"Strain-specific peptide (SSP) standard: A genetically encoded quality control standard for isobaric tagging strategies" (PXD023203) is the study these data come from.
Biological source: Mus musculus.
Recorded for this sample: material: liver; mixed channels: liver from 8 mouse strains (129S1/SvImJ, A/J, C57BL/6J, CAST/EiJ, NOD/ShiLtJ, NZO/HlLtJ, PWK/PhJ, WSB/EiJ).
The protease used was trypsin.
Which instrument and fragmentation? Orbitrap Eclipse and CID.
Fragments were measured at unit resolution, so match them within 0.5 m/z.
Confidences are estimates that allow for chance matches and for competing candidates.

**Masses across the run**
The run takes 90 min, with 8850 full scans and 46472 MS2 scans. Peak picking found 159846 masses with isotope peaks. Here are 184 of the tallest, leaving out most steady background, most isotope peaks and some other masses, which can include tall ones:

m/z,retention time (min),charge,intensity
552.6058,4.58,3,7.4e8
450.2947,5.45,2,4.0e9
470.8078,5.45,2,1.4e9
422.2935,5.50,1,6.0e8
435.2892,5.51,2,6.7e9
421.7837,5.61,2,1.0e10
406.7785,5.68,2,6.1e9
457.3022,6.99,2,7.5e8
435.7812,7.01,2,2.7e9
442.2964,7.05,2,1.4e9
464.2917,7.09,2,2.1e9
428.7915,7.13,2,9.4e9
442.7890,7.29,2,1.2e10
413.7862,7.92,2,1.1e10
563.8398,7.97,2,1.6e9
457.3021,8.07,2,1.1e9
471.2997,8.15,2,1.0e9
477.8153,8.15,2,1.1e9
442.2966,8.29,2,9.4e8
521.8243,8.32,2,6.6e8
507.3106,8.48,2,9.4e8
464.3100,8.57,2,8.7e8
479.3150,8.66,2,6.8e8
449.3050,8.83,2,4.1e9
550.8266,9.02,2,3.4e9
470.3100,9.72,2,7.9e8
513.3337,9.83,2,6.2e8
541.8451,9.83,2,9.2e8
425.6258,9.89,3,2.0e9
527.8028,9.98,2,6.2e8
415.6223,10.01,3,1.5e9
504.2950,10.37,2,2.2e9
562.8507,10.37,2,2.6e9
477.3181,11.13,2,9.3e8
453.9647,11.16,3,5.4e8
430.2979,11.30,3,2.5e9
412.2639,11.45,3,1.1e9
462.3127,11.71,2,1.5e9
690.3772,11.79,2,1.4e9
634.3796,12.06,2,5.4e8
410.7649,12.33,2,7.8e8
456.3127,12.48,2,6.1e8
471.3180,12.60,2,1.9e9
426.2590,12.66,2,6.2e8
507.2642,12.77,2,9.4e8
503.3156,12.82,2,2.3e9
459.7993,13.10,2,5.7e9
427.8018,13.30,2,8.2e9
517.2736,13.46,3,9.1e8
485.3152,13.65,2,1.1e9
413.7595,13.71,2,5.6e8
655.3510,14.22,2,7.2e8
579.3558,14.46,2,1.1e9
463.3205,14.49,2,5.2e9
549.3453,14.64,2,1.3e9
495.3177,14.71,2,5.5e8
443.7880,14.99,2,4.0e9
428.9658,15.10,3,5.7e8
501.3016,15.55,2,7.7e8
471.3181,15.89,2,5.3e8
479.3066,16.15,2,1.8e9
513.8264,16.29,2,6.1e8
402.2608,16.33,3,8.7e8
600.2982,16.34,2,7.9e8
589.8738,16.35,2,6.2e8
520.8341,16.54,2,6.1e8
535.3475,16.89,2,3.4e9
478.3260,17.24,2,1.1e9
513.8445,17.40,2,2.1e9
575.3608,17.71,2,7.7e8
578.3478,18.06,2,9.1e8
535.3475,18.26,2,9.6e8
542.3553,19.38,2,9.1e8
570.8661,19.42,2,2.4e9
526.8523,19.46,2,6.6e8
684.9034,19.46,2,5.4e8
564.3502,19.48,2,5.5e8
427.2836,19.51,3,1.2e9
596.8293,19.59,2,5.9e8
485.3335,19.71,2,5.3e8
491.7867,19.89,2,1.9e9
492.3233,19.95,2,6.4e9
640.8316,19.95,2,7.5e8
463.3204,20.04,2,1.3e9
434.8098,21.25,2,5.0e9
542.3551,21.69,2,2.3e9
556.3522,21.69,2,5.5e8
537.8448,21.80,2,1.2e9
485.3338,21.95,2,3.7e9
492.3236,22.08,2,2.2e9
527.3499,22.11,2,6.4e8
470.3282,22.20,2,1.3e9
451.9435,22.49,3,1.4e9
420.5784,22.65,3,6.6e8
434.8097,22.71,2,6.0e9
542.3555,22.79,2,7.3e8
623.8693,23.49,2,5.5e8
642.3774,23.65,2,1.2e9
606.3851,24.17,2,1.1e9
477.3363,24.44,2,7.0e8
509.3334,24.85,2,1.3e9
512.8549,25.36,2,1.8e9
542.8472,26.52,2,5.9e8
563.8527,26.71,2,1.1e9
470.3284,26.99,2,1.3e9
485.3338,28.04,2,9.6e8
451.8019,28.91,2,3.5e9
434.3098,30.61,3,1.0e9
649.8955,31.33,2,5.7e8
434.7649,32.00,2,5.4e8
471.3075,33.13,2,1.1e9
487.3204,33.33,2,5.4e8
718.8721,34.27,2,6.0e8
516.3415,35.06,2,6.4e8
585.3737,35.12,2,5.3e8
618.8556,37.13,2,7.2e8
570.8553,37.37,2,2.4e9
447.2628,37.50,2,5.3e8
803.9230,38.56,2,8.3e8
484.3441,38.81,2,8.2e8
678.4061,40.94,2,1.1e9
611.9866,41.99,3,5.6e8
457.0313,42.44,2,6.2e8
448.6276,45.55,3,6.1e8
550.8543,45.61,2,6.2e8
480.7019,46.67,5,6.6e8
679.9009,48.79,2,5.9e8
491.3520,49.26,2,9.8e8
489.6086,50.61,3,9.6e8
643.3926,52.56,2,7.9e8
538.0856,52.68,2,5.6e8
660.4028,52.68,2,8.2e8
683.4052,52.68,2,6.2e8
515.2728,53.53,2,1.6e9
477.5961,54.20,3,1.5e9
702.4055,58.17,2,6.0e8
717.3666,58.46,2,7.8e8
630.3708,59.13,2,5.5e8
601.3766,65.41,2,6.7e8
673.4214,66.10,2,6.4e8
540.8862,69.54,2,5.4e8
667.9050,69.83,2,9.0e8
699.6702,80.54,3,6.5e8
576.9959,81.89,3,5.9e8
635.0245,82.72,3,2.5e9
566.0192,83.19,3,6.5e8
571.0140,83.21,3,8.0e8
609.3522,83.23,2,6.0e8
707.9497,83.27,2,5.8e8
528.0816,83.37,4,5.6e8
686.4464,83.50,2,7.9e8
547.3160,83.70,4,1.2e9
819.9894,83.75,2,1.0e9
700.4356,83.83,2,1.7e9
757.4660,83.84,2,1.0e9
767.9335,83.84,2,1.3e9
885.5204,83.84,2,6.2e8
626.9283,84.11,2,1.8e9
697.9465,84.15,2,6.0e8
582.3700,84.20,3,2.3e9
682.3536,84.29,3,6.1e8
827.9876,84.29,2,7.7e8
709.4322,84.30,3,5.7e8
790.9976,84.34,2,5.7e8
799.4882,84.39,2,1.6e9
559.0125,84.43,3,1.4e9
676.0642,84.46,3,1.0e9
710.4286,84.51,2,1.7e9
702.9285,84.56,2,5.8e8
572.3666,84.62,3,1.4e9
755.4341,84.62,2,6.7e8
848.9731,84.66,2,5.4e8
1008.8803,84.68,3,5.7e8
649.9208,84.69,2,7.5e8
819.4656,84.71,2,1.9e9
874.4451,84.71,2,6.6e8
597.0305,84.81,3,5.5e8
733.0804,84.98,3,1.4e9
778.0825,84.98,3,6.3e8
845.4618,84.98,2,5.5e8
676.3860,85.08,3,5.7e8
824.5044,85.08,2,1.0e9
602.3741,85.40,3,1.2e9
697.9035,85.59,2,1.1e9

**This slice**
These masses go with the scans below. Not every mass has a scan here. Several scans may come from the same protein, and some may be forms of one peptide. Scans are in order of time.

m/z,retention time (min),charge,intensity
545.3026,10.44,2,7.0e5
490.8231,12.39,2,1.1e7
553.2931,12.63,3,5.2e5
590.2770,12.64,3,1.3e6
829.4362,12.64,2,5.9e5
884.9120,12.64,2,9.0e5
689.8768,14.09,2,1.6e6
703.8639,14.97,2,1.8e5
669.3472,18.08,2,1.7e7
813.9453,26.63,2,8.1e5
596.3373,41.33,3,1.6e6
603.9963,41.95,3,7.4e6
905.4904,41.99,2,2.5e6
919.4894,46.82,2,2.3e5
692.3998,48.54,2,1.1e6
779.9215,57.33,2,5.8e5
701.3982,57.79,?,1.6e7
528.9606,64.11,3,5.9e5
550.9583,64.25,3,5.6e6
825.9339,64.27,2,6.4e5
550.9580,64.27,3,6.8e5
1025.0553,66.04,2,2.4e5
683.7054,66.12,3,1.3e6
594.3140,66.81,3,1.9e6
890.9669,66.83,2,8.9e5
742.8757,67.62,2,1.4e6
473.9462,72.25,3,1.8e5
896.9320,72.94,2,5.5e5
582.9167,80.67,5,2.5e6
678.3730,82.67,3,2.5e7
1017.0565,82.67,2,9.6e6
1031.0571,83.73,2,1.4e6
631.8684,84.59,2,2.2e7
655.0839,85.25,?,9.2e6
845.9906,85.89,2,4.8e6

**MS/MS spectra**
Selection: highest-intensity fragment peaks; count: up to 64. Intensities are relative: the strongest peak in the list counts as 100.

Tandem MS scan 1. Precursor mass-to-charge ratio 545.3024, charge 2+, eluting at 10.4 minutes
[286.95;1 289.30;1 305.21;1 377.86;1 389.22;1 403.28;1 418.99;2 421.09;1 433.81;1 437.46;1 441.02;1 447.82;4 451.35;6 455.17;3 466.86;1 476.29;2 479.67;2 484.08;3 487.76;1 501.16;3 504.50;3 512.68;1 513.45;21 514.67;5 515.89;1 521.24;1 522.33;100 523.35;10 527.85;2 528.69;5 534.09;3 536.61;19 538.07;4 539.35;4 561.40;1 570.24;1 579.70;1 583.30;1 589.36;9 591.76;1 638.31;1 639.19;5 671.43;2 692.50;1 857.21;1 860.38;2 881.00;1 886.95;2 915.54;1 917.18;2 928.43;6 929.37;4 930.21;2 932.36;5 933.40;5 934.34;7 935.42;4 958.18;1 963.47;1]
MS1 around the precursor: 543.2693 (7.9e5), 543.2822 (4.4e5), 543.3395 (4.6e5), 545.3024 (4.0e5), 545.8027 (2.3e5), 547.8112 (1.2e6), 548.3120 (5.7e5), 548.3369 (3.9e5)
Top candidate: unknown

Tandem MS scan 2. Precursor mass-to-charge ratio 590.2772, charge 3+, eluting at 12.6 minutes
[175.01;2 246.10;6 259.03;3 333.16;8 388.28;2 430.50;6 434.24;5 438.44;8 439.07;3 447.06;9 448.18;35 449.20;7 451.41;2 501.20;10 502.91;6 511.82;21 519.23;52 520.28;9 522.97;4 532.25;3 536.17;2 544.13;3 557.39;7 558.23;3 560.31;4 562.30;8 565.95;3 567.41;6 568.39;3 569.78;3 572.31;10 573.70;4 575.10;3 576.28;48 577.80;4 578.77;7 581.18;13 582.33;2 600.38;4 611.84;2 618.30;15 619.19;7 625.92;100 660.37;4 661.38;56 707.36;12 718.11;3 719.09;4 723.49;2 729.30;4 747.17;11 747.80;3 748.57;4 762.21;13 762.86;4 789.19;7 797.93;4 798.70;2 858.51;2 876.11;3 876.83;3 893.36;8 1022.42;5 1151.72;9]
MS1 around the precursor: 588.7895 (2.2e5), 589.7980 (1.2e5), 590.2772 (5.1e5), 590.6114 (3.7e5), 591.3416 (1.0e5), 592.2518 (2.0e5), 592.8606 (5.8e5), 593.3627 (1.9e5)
Top candidate: [TMTpro]-ESGEGEEEVADSAR
ID confidence: 99%
Source protein: Leucine-rich repeat-containing protein 47 (Lrrc47, Q505F5)
Peak labels: 625.92 (b(9) 2+), 661.38 (b(10) 2+), 519.23 (y(5)), 576.28 (b(8) 2+), 448.18 (y(4)), 511.82 (b(7) 2+), 618.30 (y(6)), 762.21 (b(12) 2+), 707.36 (b(4)), 501.20 (y(5)-H2O), 520.28 (y(5) isotope), 893.36 (b(6)), 333.16 (y(3)), 619.19 (y(6) isotope), 449.20 (y(4) isotope), 246.10 (y(2)), 1022.42 (b(7)), 434.24 (b(1)), 600.38 (y(6)-H2O), 729.30 (y(7)-H2O), 797.93 (b(13) 2+), 560.31 (b(3)-H2O), 175.01 (y(1))

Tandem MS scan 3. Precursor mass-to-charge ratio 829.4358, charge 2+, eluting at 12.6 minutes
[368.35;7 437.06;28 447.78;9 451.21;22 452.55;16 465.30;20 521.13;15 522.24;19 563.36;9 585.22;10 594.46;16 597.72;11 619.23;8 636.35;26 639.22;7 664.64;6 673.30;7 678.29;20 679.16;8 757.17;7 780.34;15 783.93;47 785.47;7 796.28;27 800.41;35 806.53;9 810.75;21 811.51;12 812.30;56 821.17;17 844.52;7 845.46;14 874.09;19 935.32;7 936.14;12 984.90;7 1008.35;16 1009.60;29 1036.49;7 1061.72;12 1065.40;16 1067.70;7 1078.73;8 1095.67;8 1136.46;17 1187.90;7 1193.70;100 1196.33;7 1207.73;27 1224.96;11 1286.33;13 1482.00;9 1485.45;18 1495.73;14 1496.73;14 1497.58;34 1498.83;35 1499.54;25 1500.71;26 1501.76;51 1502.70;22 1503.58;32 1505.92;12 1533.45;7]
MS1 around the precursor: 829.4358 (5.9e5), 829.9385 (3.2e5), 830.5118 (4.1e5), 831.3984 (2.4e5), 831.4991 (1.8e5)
Top candidate: [TMTpro]-C[Carbamidomethyl]PSC[Carbamidomethyl]QAQAK[TMTpro]
ID confidence: 95%
Source protein: Protein PML (Pml, Q60953)
Peak labels: 1193.70 (y(8)), 1009.60 (y(6)), 1207.73 (b(8)), 451.21 (y(1)), 465.30 (b(1)), 522.24 (y(2)), 1136.46 (b(7)), 1008.35 (b(6)), 1078.73 (y(7)-H2O)

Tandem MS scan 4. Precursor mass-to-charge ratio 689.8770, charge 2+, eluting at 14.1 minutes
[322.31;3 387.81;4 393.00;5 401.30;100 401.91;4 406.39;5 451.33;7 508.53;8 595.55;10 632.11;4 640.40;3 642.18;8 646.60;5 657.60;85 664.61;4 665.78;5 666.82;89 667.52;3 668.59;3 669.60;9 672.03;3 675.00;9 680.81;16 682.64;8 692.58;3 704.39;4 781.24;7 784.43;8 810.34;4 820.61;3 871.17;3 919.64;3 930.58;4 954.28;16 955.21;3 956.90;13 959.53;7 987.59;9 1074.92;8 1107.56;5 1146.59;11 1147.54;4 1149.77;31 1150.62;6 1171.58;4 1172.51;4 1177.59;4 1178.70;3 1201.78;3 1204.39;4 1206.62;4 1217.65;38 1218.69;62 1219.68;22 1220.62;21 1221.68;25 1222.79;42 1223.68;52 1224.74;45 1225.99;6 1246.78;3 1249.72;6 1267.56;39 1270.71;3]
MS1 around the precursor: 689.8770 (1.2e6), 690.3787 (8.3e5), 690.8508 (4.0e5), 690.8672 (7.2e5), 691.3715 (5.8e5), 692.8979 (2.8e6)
Top candidate: [TMTpro]-SGGYS[Formyl]SGK[TMTpro]
ID confidence: 35%
Could also be: [TMTpro]-S[Formyl]GGYSSGK[TMTpro] 5%
Source protein: Protein disulfide-isomerase A6 (Pdia6, Q922R8), if the peptide is right
Peak labels under the best match: 680.81 (precursor-H2O 2+), 595.55 (y(3)), 987.59 (y(7)), 669.60 (b(4)), 508.53 (y(2)), 784.43 (b(5)), 451.33 (y(1)), 930.58 (y(6)), 692.58 (y(4)-H2O)

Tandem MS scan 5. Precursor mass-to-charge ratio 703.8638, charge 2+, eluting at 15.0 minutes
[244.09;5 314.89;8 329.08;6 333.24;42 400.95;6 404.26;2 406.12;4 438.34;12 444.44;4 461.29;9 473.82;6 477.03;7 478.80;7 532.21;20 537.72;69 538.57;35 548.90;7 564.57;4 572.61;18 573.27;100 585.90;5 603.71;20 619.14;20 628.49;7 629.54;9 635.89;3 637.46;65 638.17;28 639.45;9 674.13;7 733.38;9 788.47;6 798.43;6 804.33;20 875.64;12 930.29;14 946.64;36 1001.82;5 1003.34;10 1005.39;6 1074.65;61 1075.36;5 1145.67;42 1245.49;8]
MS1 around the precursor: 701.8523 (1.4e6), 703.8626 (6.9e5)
Top candidate: [TMTpro]-TAAANAAAGAAEN
ID confidence: 99%
Source protein: Secretory carrier-associated membrane protein 3 (Scamp3, O35609)
Peak labels: 1074.65 (b(10)), 1145.67 (b(11)), 333.24 (y(3)), 946.64 (b(8)), 804.33 (b(6)), 619.14 (b(4)), 532.21 (y(6)), 930.29 (y(11)), 875.64 (b(7)), 1003.34 (b(9)), 733.38 (b(5)), 461.29 (y(5)), 788.47 (y(9)), 244.09 (y(2)-H2O), 406.12 (b(1)), 404.26 (y(4))

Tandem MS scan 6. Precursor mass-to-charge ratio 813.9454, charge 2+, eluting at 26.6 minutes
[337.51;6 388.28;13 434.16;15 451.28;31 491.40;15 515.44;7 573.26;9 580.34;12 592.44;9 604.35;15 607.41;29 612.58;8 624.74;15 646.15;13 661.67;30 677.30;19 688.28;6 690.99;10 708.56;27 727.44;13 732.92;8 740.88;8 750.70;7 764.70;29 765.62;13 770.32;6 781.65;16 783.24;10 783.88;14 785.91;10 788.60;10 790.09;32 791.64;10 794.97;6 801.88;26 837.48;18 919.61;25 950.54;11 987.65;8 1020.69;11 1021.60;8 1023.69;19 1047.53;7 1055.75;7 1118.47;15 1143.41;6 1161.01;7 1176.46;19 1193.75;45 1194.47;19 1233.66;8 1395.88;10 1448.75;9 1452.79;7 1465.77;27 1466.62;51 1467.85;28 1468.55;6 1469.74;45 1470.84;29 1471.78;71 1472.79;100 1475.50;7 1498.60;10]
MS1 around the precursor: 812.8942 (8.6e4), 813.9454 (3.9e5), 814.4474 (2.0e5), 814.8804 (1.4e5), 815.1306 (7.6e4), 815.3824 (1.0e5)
Top candidate: [TMTpro]-EGLGEEQEK[TMTpro]
ID confidence: 99%
Source protein: Sterol O-acyltransferase 2 (Soat2, O88908)
Peak labels: 1193.75 (y(8)), 451.28 (y(1)), 661.67 (b(4)), 708.56 (y(3)), 919.61 (b(6)), 1023.69 (y(6)), 837.48 (y(4)), 491.40 (b(2)), 604.35 (b(3)), 580.34 (y(2)), 1047.53 (b(7))

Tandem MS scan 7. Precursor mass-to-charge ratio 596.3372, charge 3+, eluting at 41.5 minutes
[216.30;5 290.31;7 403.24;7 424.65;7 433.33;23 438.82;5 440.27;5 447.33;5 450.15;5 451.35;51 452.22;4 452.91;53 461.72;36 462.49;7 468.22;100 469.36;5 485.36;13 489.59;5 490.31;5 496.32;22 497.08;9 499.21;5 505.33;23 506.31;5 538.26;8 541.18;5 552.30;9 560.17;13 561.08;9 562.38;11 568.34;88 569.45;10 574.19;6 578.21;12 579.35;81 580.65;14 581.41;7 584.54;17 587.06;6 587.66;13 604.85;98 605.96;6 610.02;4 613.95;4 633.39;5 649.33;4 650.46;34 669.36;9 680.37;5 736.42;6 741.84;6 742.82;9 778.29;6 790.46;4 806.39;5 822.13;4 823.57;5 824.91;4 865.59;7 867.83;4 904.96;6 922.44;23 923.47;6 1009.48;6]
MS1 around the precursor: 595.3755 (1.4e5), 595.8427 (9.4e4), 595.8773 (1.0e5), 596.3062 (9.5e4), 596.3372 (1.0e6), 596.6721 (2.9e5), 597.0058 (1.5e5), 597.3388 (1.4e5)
Top candidate: [TMTpro]-TGVACSVSQAQK[TMTpro]
ID confidence: 99%
Source protein: Large ribosomal subunit protein uL6 (Rpl9, P51410)
Peak labels: 604.85 (b(10) 2+), 579.35 (y(2)), 452.91 (b(7)-H2O 2+), 451.35 (y(1)), 461.72 (b(7) 2+), 650.46 (y(3)), 505.33 (b(8) 2+), 433.33 (y(1)-H2O or y(5) 2+), 922.44 (b(7)), 496.32 (b(8)-H2O 2+), 578.21 (y(8) 2+), 562.38 (b(3)), 290.31 (y(2) 2+), 865.59 (y(5)), 923.47 (b(7) isotope), 736.42 (b(5)), 1009.48 (b(8)), 823.57 (b(6)), 452.22 (y(1) isotope)

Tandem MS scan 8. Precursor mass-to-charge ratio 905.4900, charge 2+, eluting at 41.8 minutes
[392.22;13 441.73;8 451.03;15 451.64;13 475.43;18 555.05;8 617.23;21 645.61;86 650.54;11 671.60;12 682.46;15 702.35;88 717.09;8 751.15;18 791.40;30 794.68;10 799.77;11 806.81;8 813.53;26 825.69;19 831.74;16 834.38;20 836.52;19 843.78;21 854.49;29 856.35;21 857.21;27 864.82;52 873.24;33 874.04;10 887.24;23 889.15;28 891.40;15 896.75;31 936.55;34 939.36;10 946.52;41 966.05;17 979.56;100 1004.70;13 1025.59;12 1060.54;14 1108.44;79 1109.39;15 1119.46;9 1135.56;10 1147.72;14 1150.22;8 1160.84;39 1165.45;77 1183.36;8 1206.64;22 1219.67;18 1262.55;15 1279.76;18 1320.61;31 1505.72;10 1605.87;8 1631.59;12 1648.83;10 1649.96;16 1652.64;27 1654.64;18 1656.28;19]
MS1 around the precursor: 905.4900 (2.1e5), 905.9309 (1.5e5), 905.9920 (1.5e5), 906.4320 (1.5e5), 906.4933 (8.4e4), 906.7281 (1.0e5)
Top candidate: [TMTpro]-SEETLDEGPPK[TMTpro]
ID confidence: 99%
Source protein: Peptidyl-prolyl cis-trans isomerase FKBP3 (Fkbp3, Q62446)
Peak labels: 979.56 (b(6)), 702.35 (y(4)), 645.61 (y(3) or y(9) 2+), 1108.44 (b(7)), 1165.45 (b(8)), 946.52 (y(6)), 1160.84 (y(8)), 896.75 (precursor-H2O 2+), 813.53 (y(5)-H2O), 831.74 (y(5)), 1109.39 (b(7) isotope), 1262.55 (b(9)), 1147.72 (b(8)-H2O), 392.22 (b(1)), 650.54 (b(3))

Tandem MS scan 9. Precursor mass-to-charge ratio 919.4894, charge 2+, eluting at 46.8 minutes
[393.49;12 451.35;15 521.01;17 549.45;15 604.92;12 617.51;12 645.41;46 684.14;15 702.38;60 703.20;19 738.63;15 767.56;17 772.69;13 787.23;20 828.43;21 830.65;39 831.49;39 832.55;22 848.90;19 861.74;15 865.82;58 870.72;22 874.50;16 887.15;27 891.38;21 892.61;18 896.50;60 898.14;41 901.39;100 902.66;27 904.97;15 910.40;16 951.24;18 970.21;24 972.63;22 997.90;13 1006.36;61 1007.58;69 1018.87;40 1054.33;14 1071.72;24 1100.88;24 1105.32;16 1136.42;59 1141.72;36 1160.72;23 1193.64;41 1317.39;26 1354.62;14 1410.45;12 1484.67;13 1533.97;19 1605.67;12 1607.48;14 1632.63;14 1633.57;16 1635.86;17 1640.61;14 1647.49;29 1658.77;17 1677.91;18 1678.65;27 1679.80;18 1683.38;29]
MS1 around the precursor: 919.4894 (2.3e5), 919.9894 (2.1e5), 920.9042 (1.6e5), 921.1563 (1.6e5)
Relative to scan 8, the neutral mass is about 28.00 Da heavier. Shared peaks include that scan's y(4), y(5) and y(8). Moved by the same mass: scan 8's b(6) to 1007.58, b(7) to 1136.42, b(8) to 1193.64.
Top candidate: [TMTpro]-S[Formyl]EETLDEGPPK[TMTpro]
ID confidence: 75%
Could also be: [TMTpro]-SEET[Formyl]LDEGPPK[TMTpro] 10%
Source protein: Peptidyl-prolyl cis-trans isomerase FKBP3 (Fkbp3, Q62446)
Peak labels under the best match: 1007.58 (b(6)), 702.38 (y(4)), 1136.42 (b(7)), 645.41 (y(3)), 1193.64 (b(8)), 831.49 (y(5)), 1160.72 (y(8)), 832.55 (y(5) isotope), 703.20 (y(4) isotope), 910.40 (precursor-H2O 2+), 874.50 (b(5)-H2O), 549.45 (b(2)), 451.35 (y(1))

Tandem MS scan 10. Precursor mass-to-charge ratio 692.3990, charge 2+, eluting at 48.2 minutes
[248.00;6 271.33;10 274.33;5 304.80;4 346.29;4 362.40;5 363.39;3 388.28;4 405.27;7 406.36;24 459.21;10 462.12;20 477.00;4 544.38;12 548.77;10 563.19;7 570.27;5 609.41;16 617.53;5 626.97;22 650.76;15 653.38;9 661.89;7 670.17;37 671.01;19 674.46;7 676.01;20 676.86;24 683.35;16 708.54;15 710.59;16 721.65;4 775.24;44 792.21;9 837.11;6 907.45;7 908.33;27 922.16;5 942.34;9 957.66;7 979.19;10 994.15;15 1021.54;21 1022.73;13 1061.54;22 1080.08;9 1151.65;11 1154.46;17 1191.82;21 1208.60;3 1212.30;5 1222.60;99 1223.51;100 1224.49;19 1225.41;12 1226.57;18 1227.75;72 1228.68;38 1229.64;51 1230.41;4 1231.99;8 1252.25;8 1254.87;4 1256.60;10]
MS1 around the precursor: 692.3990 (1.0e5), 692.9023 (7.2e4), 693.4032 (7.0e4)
Top candidate: [TMTpro]-TAAQVFVSTR
ID confidence: 99%
Source protein: Dimethylaniline monooxygenase [N-oxide-forming] 2 (Fmo2, Q8K2I3)
Peak labels: 775.24 (b(5)), 406.36 (b(1)), 1021.54 (b(7)), 462.12 (y(4)), 609.41 (y(5)), 683.35 (precursor-H2O 2+), 708.54 (y(6)), 1022.73 (b(7) isotope), 459.21 (b(2)-H2O), 907.45 (y(8))

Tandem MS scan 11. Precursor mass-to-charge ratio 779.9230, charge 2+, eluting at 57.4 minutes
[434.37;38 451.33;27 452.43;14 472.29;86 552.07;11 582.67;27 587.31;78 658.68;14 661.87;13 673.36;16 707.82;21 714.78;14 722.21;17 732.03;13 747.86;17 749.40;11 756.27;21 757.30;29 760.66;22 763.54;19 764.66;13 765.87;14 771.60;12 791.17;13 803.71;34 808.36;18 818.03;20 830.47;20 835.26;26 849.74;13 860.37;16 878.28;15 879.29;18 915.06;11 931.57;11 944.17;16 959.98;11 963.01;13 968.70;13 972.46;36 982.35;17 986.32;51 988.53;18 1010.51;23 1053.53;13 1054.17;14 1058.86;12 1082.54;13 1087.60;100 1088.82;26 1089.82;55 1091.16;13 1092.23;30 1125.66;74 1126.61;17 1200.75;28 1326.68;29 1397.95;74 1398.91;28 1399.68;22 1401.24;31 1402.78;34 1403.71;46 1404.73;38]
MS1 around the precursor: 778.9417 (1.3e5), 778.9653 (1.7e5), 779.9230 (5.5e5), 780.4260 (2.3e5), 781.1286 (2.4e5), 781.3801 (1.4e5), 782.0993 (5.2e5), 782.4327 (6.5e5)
Top candidate: [TMTpro]-EPVLNDDLPSR
ID confidence: 25%
Source protein: Dimethylaniline monooxygenase [N-oxide-forming] 2 (Fmo2, Q8K2I3), if the peptide is right
Peak labels: 1087.60 (b(7)), 472.29 (y(4)), 587.31 (y(5)), 1125.66 (y(10)), 434.37 (b(1)), 972.46 (b(6)), 1200.75 (b(8)), 1126.61 (y(10) isotope)

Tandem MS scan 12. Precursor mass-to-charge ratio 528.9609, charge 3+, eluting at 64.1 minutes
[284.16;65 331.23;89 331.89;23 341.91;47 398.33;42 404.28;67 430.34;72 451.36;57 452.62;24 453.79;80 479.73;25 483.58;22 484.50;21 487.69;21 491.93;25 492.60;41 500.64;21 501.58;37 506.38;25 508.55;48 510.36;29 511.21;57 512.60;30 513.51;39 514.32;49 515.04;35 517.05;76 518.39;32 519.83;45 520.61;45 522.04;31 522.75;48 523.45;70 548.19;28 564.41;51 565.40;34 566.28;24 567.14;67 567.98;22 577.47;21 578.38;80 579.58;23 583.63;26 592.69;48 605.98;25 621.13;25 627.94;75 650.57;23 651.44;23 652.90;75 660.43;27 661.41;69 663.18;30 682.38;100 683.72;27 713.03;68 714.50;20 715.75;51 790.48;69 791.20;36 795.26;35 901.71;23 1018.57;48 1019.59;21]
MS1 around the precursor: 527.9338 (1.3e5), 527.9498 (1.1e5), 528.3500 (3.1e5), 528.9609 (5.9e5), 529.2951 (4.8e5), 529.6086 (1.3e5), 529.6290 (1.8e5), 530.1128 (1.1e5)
Top candidate: [TMTpro]-VQEEIDHVVGR
ID confidence: 99%
Source protein: Cytochrome P450 2C38 (Cyp2c38, P56655)
Peak labels: 682.38 (y(6)), 331.23 (y(3)), 578.38 (b(7) 2+), 627.94 (b(8) 2+), 430.34 (y(4)), 661.41 (b(3)), 790.48 (b(4)), 404.28 (b(1)), 284.16 (y(5) 2+), 514.32 (b(2)-H2O), 1018.57 (b(6)), 341.91 (y(6) 2+), 398.33 (y(7) 2+), 452.62 (b(5) 2+), 1019.59 (b(6) isotope)

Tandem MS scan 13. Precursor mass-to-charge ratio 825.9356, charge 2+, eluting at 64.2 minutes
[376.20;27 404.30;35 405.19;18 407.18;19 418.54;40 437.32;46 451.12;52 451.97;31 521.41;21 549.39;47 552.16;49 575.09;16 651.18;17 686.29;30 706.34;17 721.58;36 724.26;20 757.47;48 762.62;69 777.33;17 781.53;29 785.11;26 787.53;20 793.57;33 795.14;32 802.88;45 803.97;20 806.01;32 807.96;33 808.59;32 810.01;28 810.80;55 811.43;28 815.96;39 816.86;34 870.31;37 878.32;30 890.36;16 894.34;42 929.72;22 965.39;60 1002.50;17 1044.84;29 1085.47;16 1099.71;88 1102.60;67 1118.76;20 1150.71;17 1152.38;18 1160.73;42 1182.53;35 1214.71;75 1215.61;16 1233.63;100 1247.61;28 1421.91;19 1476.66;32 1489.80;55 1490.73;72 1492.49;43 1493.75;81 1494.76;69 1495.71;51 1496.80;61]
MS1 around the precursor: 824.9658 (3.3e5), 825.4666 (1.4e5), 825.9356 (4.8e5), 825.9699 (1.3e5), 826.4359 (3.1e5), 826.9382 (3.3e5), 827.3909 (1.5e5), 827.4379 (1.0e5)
Top candidate: [TMTpro]-LMHAIGGDDYVR
ID confidence: 99%
Source protein: Prenylcysteine oxidase 1 (Pcyox1, Q9CQF9)
Peak labels: 1233.63 (y(11)), 1099.71 (b(8)), 1214.71 (b(9)), 1102.60 (y(10)), 965.39 (y(9)), 552.16 (y(4) or y(10) 2+), 757.47 (b(4)), 549.39 (b(2)), 437.32 (y(3)), 894.34 (y(8)), 418.54 (b(1)), 1476.66 (b(11)), 686.29 (b(3)), 781.53 (y(7)), 521.41 (a(2)), 724.26 (y(6)), 706.34 (y(6)-H2O), 1085.47 (y(10)-NH3), 1215.61 (b(9) isotope)

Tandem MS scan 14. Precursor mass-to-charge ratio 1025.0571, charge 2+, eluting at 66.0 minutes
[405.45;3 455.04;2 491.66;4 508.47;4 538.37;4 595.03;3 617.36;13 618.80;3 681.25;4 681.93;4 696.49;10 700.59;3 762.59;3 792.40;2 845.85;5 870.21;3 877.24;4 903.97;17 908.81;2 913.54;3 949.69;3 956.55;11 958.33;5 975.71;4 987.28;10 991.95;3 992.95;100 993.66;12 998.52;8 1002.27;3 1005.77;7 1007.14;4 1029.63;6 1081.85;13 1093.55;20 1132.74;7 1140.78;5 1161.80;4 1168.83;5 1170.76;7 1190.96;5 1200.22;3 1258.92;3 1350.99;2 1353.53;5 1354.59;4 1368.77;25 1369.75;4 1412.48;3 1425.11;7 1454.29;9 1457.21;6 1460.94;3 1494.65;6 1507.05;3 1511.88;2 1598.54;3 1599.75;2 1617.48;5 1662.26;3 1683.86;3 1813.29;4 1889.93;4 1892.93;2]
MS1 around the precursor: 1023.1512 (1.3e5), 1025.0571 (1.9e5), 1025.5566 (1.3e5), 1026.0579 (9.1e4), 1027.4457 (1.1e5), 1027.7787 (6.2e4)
Top candidate: [TMTpro]-M[Oxidation]TQPMIAPYSASK[TMTpro]
ID confidence: 95%
Source protein: 11-beta-hydroxysteroid dehydrogenase 1 (Hsd11b1, P50172)
Peak labels: 1368.77 (y(10)), 1093.55 (b(7)), 956.55 (y(6)), 696.49 (y(4)), 1494.65 (b(11)-NH3), 1140.78 (y(8)), 1353.53 (b(9)), 1369.75 (y(10) isotope), 1354.59 (b(9) isotope), 538.37 (y(2)), 681.25 (b(3)), 1511.88 (b(11))

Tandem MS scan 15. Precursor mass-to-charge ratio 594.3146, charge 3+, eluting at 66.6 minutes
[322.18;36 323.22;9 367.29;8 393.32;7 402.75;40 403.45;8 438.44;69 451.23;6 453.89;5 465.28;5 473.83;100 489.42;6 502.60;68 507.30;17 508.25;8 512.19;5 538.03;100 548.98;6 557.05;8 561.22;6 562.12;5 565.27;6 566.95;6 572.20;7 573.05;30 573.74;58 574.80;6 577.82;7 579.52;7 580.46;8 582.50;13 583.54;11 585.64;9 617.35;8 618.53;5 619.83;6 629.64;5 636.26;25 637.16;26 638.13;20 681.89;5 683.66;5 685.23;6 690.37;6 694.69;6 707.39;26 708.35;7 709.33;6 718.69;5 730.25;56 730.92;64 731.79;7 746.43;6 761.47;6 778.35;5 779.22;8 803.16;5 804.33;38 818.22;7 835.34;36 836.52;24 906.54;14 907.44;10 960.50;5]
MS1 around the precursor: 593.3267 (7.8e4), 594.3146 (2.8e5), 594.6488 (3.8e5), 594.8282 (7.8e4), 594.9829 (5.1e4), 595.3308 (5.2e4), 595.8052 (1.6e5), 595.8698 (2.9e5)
Against scan 5, this peptide measures about 374.21 Da heavier. Moved by the same mass: scan 5's y(3) to 707.39 (y(6) here), y(4) to 778.35 (y(7) here), y(5) to 835.34 (y(8) here), y(6) to 906.54 (y(9) here).
Top candidate: [TMTpro]-TAAANAAAGAAENAFR
ID confidence: 99%
Source protein: Secretory carrier-associated membrane protein 3 (Scamp3, O35609)
Peak labels: 538.03 (b(10) 2+), 473.83 (b(8) 2+), 438.44 (b(7) 2+), 502.60 (b(9) 2+), 573.74 (b(11) 2+), 730.25 (b(14) 2+), 804.33 (b(6) or b(15) 2+), 835.34 (y(8)), 322.18 (y(2)), 707.39 (y(6)), 636.26 (y(5)), 836.52 (y(8) isotope), 507.30 (y(4)), 906.54 (y(9)), 617.35 (y(13) 2+), 367.29 (b(5) 2+), 508.25 (y(4) isotope), 708.35 (y(6) isotope), 393.32 (y(3)), 453.89 (y(9) 2+), 778.35 (y(7))

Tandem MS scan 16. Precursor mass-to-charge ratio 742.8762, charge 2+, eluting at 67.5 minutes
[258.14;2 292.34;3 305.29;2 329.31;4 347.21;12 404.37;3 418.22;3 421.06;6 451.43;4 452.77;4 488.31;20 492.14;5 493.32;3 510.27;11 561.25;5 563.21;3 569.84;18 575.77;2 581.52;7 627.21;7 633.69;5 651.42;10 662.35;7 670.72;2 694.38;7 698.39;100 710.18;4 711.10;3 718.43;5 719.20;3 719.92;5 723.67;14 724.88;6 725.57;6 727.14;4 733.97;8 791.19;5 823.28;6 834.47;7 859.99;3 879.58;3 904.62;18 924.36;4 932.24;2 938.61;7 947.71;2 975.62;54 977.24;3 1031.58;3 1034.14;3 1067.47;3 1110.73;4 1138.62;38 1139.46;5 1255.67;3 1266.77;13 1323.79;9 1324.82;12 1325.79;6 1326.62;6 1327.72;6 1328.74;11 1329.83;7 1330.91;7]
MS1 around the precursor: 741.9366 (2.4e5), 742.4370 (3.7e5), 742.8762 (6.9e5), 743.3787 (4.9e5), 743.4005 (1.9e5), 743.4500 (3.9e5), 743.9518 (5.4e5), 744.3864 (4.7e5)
Top candidate: [TMTpro]-EEVELAYQEA
ID confidence: 99%
Source protein: Selenide, water dikinase 2 (Sephs2, P97364)
Peak labels: 975.62 (b(6)), 1138.62 (b(7)), 904.62 (b(5)), 1266.77 (b(8)), 347.21 (y(3)), 510.27 (y(4)), 733.97 (precursor-H2O 2+), 694.38 (y(6)), 662.35 (b(3)), 823.28 (y(7)), 1139.46 (b(7) isotope), 329.31 (y(3)-H2O)

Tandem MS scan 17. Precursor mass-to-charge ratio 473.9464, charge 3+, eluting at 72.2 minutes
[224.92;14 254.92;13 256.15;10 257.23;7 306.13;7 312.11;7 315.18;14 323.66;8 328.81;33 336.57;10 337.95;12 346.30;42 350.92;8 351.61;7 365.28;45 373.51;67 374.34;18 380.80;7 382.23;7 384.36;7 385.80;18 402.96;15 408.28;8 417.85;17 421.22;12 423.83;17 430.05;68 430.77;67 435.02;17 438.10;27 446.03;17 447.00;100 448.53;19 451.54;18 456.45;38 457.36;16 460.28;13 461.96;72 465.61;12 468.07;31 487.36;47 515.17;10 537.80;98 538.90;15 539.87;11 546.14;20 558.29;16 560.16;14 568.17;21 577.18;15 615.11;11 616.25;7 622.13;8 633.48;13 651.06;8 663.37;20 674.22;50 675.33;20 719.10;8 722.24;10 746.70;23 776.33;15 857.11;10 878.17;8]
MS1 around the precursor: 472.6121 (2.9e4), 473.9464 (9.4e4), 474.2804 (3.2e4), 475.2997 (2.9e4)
Top candidate: [TMTpro]-LQSLNLTGNR
ID confidence: 99%
Source protein: Leucine-rich repeat-containing protein 47 (Lrrc47, Q505F5)
Peak labels: 447.00 (y(4)), 537.80 (b(7) 2+), 430.77 (b(5) 2+), 674.22 (y(6)), 487.36 (b(6) 2+), 346.30 (y(3)), 468.07 (precursor-H2O 3+), 438.10 (y(8) 2+), 546.14 (b(2)), 675.33 (y(6) isotope), 560.16 (y(5)), 337.95 (y(6) 2+)

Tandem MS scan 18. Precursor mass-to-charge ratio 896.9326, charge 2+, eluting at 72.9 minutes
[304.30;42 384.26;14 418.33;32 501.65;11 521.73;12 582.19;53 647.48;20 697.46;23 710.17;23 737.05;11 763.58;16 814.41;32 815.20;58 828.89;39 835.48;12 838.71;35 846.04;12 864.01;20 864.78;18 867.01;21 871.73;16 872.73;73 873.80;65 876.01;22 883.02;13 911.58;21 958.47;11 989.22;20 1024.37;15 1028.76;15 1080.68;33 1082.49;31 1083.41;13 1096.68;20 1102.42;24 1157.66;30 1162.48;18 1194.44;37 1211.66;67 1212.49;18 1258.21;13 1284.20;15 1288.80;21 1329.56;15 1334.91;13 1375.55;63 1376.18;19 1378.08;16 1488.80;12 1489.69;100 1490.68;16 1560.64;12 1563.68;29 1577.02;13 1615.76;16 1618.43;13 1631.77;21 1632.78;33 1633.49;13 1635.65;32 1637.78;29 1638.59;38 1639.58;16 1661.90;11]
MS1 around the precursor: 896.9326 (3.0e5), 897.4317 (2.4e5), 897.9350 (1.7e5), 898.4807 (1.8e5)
Top candidate: [TMTpro]-IYT[Formyl]SIGEDYDER
ID confidence: 80%
Source protein: Prohibitin 1 (Phb1, P67778), if the peptide is right
Peak labels: 1489.69 (b(10)), 1211.66 (b(8)), 1375.55 (y(11)), 582.19 (y(4)), 304.30 (y(2)), 418.33 (b(1)), 697.46 (y(5)), 710.17 (b(3)), 1096.68 (b(7)), 1490.68 (b(10) isotope)

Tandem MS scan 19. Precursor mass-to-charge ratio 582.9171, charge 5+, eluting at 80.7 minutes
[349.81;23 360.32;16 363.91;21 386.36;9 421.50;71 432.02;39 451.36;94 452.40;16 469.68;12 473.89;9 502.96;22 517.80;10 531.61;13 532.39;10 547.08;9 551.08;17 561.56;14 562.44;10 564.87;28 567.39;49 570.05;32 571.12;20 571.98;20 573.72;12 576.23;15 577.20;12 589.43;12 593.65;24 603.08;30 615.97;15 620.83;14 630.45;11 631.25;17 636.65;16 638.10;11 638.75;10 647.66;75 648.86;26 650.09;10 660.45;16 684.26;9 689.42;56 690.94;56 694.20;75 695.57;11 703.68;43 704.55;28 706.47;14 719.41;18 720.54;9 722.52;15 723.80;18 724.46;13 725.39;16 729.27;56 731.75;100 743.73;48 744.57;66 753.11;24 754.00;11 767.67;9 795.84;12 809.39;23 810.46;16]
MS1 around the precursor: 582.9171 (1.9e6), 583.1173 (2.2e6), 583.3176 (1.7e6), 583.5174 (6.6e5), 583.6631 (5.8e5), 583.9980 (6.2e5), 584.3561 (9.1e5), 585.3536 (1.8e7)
Top candidate: [TMTpro]-VQGHDYEAGGSVIHPLNLHMK[TMTpro]
ID confidence: 99%
Source protein: Prenylcysteine oxidase 1 (Pcyox1, Q9CQF9)
Peak labels: 731.75 (b(18) 3+), 451.36 (y(1)), 421.50 (b(5) 2+), 690.94 (y(16) 3+), 729.27 (y(17) 3+), 567.39 (b(7) 2+), 703.68 (b(11) 2+), 570.05 (y(13) 3+), 603.08 (b(8) 2+), 753.11 (b(12) 2+), 809.39 (b(13) 2+), 502.96 (b(6) 2+ or y(10) 3+), 363.91 (b(4) 2+), 719.41 (y(3)), 452.40 (y(1) isotope), 589.43 (b(3)), 720.54 (y(3) isotope)

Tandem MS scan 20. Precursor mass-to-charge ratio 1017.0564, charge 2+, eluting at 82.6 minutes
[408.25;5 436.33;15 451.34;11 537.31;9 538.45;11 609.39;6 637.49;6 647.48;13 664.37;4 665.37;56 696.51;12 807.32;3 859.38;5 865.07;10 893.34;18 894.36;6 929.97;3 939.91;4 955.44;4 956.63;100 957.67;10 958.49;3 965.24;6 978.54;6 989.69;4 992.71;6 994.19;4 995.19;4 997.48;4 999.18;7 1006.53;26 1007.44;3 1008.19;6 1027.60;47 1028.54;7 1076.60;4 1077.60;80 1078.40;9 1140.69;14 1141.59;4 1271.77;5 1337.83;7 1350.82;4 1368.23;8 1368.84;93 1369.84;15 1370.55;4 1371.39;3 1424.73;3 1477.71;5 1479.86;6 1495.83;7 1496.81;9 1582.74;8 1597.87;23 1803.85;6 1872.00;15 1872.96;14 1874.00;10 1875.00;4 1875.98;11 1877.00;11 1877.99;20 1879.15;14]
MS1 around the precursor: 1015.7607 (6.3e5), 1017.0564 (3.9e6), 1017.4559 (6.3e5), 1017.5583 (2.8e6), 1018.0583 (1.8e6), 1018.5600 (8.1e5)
Relative to scan 14, this peptide measures about 16.00 Da lighter. The peaks in common include scan 14's y(2), y(4), y(6), y(8) and y(10). Moved by the same mass: scan 14's b(3) to 665.37, b(7) to 1077.60, b(9) to 1337.83, b(11) to 1495.83.
Top candidate: [TMTpro]-MTQPMIAPYSASK[TMTpro]
ID confidence: 99%
Source protein: 11-beta-hydroxysteroid dehydrogenase 1 (Hsd11b1, P50172)
Peak labels: 956.63 (y(6)), 1368.84 (y(10)), 1077.60 (b(7)), 665.37 (b(3)), 1027.60 (y(7)), 1006.53 (b(6)), 1597.87 (y(12)), 893.34 (b(5)), 436.33 (b(1)), 1369.84 (y(10) isotope), 1140.69 (y(8)), 647.48 (b(3)-H2O), 696.51 (y(4)), 538.45 (y(2)), 451.34 (y(1)), 957.67 (y(6) isotope), 1078.40 (b(7) isotope), 537.31 (b(2)), 1496.81 (y(11)), 1582.74 (b(12)), 1495.83 (b(11)), 1028.54 (y(7) isotope), 1337.83 (b(9)), 894.36 (b(5) isotope), 1479.86 (y(11)-NH3), 1008.19 (precursor-H2O 2+), 609.39 (y(3)), 978.54 (a(6)), 637.49 (a(3)), 408.25 (a(1)), 1271.77 (y(9)), 1477.71 (b(11)-H2O), 859.38 (y(5)), 1141.59 (y(8) isotope), 1350.82 (y(10)-H2O), 1007.44 (b(6) isotope), 1424.73 (b(10))

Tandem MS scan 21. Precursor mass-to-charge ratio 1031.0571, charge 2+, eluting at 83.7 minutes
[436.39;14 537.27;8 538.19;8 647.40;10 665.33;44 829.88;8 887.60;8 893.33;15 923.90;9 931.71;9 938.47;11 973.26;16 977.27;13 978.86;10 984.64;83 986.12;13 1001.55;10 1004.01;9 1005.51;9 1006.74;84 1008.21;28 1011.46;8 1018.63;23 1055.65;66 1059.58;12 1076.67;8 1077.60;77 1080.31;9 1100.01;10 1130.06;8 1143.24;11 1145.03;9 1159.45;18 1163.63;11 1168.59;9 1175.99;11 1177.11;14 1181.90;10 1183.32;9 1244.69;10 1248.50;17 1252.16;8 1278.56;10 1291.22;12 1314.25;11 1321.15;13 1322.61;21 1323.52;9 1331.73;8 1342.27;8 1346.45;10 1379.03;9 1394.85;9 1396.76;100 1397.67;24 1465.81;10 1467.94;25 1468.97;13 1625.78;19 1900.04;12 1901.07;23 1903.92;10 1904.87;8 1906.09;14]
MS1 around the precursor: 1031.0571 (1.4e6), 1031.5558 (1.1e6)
Relative to scan 20, the neutral mass is about 28.00 Da heavier. Recurring here: that scan's b(1), b(2), b(3), b(5), b(6) and b(7). Shifted by that mass: scan 20's y(5) to 887.60, y(6) to 984.64, y(7) to 1055.65, y(8) to 1168.59, y(10) to 1396.76.
Top candidate: [TMTpro]-MTQPMIAPYS[Formyl]ASK[TMTpro]
ID confidence: 75%
Could also be: [TMTpro]-MTQPMIAPYSAS[Formyl]K[TMTpro] 10%
Source protein: 11-beta-hydroxysteroid dehydrogenase 1 (Hsd11b1, P50172)
Peak labels under the best match: 1396.76 (y(10)), 1006.74 (b(6)), 984.64 (y(6)), 1077.60 (b(7)), 1055.65 (y(7)), 665.33 (b(3)), 1397.67 (y(10) isotope), 1625.78 (y(12)), 893.33 (b(5)), 436.39 (b(1)), 1059.58 (b(7)-H2O), 647.40 (b(3)-H2O), 1168.59 (y(8)), 537.27 (b(2)), 887.60 (y(5))

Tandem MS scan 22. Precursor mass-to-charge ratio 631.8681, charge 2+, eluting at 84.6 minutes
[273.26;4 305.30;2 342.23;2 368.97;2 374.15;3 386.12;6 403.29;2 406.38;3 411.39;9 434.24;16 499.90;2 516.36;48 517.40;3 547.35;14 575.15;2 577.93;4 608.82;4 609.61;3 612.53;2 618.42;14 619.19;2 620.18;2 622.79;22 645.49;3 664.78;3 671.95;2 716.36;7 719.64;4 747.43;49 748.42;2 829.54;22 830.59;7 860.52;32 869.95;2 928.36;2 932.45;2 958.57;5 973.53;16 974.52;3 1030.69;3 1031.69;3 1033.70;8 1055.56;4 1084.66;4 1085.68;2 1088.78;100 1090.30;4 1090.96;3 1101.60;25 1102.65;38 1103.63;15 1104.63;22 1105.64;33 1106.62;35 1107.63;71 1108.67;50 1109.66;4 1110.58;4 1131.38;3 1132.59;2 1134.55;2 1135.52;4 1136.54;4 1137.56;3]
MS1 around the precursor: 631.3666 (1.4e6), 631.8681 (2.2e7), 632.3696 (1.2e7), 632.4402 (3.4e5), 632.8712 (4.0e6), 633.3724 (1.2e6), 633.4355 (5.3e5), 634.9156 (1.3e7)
Top candidate: [TMTpro]-ELAELLDR
ID confidence: 99%
Source protein: Sterol O-acyltransferase 2 (Soat2, O88908)
Peak labels: 1088.78 (b(7)), 747.43 (b(4)), 516.36 (y(4)), 860.52 (b(5)), 829.54 (y(7)), 622.79 (precursor-H2O 2+), 973.53 (b(6)), 434.24 (b(1)), 547.35 (b(2)), 618.42 (b(3)), 716.36 (y(6)), 830.59 (y(7) isotope), 386.12 (y(3)-NH3), 645.49 (y(5)), 517.40 (y(4) isotope), 974.52 (b(6) isotope), 748.42 (b(4) isotope), 403.29 (y(3))

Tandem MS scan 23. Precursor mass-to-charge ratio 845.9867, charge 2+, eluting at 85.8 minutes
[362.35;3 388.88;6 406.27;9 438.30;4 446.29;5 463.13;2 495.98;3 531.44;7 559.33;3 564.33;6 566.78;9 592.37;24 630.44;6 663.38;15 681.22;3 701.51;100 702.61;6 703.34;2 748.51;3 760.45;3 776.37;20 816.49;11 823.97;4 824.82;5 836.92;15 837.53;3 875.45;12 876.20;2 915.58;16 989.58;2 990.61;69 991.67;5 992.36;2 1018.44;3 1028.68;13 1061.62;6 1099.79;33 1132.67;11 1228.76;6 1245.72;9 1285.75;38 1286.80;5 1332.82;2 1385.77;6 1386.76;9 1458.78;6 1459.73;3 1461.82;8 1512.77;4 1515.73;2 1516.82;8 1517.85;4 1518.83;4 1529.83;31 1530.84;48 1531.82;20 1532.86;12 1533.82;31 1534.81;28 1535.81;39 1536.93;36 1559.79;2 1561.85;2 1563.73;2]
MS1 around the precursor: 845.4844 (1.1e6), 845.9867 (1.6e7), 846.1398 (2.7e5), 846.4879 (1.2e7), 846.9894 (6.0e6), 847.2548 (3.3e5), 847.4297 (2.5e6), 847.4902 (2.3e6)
Top candidate: [TMTpro]-TGEAIVDAALSALR
ID confidence: 99%
Source protein: Protein disulfide-isomerase A6 (Pdia6, Q922R8)
Peak labels: 701.51 (y(7)), 990.61 (b(7)), 1285.75 (y(13)), 1099.79 (y(11)), 592.37 (b(3)), 776.37 (b(5)), 915.58 (y(9)), 663.38 (b(4)), 836.92 (precursor-H2O 2+), 1028.68 (y(10)), 875.45 (b(6)), 816.49 (y(8)), 1132.67 (b(9)), 406.27 (b(1)), 1386.76 (b(12)-NH3), 1245.72 (b(10)), 1516.82 (b(13)), 1061.62 (b(8)), 564.33 (a(3)), 1228.76 (y(12)), 702.61 (y(7) isotope), 630.44 (y(6)), 1385.77 (b(12)-H2O), 991.67 (b(7) isotope), 446.29 (y(4)), 1286.80 (y(13) isotope), 1517.85 (b(13) isotope), 748.51 (a(5)), 559.33 (y(5)), 1332.82 (b(11))

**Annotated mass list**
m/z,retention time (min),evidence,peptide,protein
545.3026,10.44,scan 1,not assigned,-
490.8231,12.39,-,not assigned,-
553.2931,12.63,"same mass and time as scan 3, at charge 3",[TMTpro]-C[Carbamidomethyl]PSC[Carbamidomethyl]QAQAK[TMTpro],Pml
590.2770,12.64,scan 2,[TMTpro]-ESGEGEEEVADSAR,Lrrc47
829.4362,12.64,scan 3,[TMTpro]-C[Carbamidomethyl]PSC[Carbamidomethyl]QAQAK[TMTpro],Pml
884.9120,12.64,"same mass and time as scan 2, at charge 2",[TMTpro]-ESGEGEEEVADSAR,Lrrc47
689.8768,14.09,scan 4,[TMTpro]-SGGYS[Formyl]SGK[TMTpro] (only a guess),"Pdia6, if the peptide is right"
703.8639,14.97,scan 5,[TMTpro]-TAAANAAAGAAEN,Scamp3
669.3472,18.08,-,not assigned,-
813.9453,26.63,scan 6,[TMTpro]-EGLGEEQEK[TMTpro],Soat2
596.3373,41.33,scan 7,[TMTpro]-TGVACSVSQAQK[TMTpro],Rpl9
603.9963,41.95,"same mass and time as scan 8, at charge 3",[TMTpro]-SEETLDEGPPK[TMTpro],Fkbp3
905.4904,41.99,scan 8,[TMTpro]-SEETLDEGPPK[TMTpro],Fkbp3
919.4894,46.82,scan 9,[TMTpro]-S[Formyl]EETLDEGPPK[TMTpro] (site uncertain),Fkbp3
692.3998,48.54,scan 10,[TMTpro]-TAAQVFVSTR,Fmo2
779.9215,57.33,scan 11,[TMTpro]-EPVLNDDLPSR (only a guess),"Fmo2, if the peptide is right"
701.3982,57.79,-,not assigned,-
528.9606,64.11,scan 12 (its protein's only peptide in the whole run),[TMTpro]-VQEEIDHVVGR,Cyp2c38 (rests on one peptide)
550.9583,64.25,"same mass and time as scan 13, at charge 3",[TMTpro]-LMHAIGGDDYVR,Pcyox1
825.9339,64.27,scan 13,[TMTpro]-LMHAIGGDDYVR,Pcyox1
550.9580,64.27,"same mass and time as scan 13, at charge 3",[TMTpro]-LMHAIGGDDYVR,Pcyox1
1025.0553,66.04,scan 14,[TMTpro]-M[Oxidation]TQPMIAPYSASK[TMTpro],Hsd11b1
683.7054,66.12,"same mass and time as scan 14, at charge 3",[TMTpro]-M[Oxidation]TQPMIAPYSASK[TMTpro],Hsd11b1
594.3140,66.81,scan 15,[TMTpro]-TAAANAAAGAAENAFR,Scamp3
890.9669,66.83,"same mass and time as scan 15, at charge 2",[TMTpro]-TAAANAAAGAAENAFR,Scamp3
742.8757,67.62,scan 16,[TMTpro]-EEVELAYQEA,Sephs2
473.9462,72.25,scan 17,[TMTpro]-LQSLNLTGNR,Lrrc47
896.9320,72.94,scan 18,[TMTpro]-IYT[Formyl]SIGEDYDER (uncertain),"Phb1, if the peptide is right"
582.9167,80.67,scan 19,[TMTpro]-VQGHDYEAGGSVIHPLNLHMK[TMTpro],Pcyox1
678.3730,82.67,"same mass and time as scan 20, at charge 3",[TMTpro]-MTQPMIAPYSASK[TMTpro],Hsd11b1
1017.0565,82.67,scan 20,[TMTpro]-MTQPMIAPYSASK[TMTpro],Hsd11b1
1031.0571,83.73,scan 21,[TMTpro]-MTQPMIAPYS[Formyl]ASK[TMTpro] (site uncertain),Hsd11b1
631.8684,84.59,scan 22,[TMTpro]-ELAELLDR,Soat2
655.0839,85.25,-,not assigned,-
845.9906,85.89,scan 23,[TMTpro]-TGEAIVDAALSALR,Pdia6

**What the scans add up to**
- Scans 2 and 17: 2 peptides of Leucine-rich repeat-containing protein 47 (Lrrc47, Q505F5). These scans cover residues 157-166 and 292-305 of its 581 residues.
- Scans 5 and 15: 2 peptides of Secretory carrier-associated membrane protein 3 (Scamp3, O35609). These scans cover residues 332-347 of its 349 residues.
- Scans 6 and 22: 2 peptides of Sterol O-acyltransferase 2 (Soat2, O88908). These scans cover residues 12-20 and 58-65 of its 525 residues.
- Scans 13 and 19: 2 peptides of Prenylcysteine oxidase 1 (Pcyox1, Q9CQF9). These scans cover residues 80-100 and 182-193 of its 505 residues.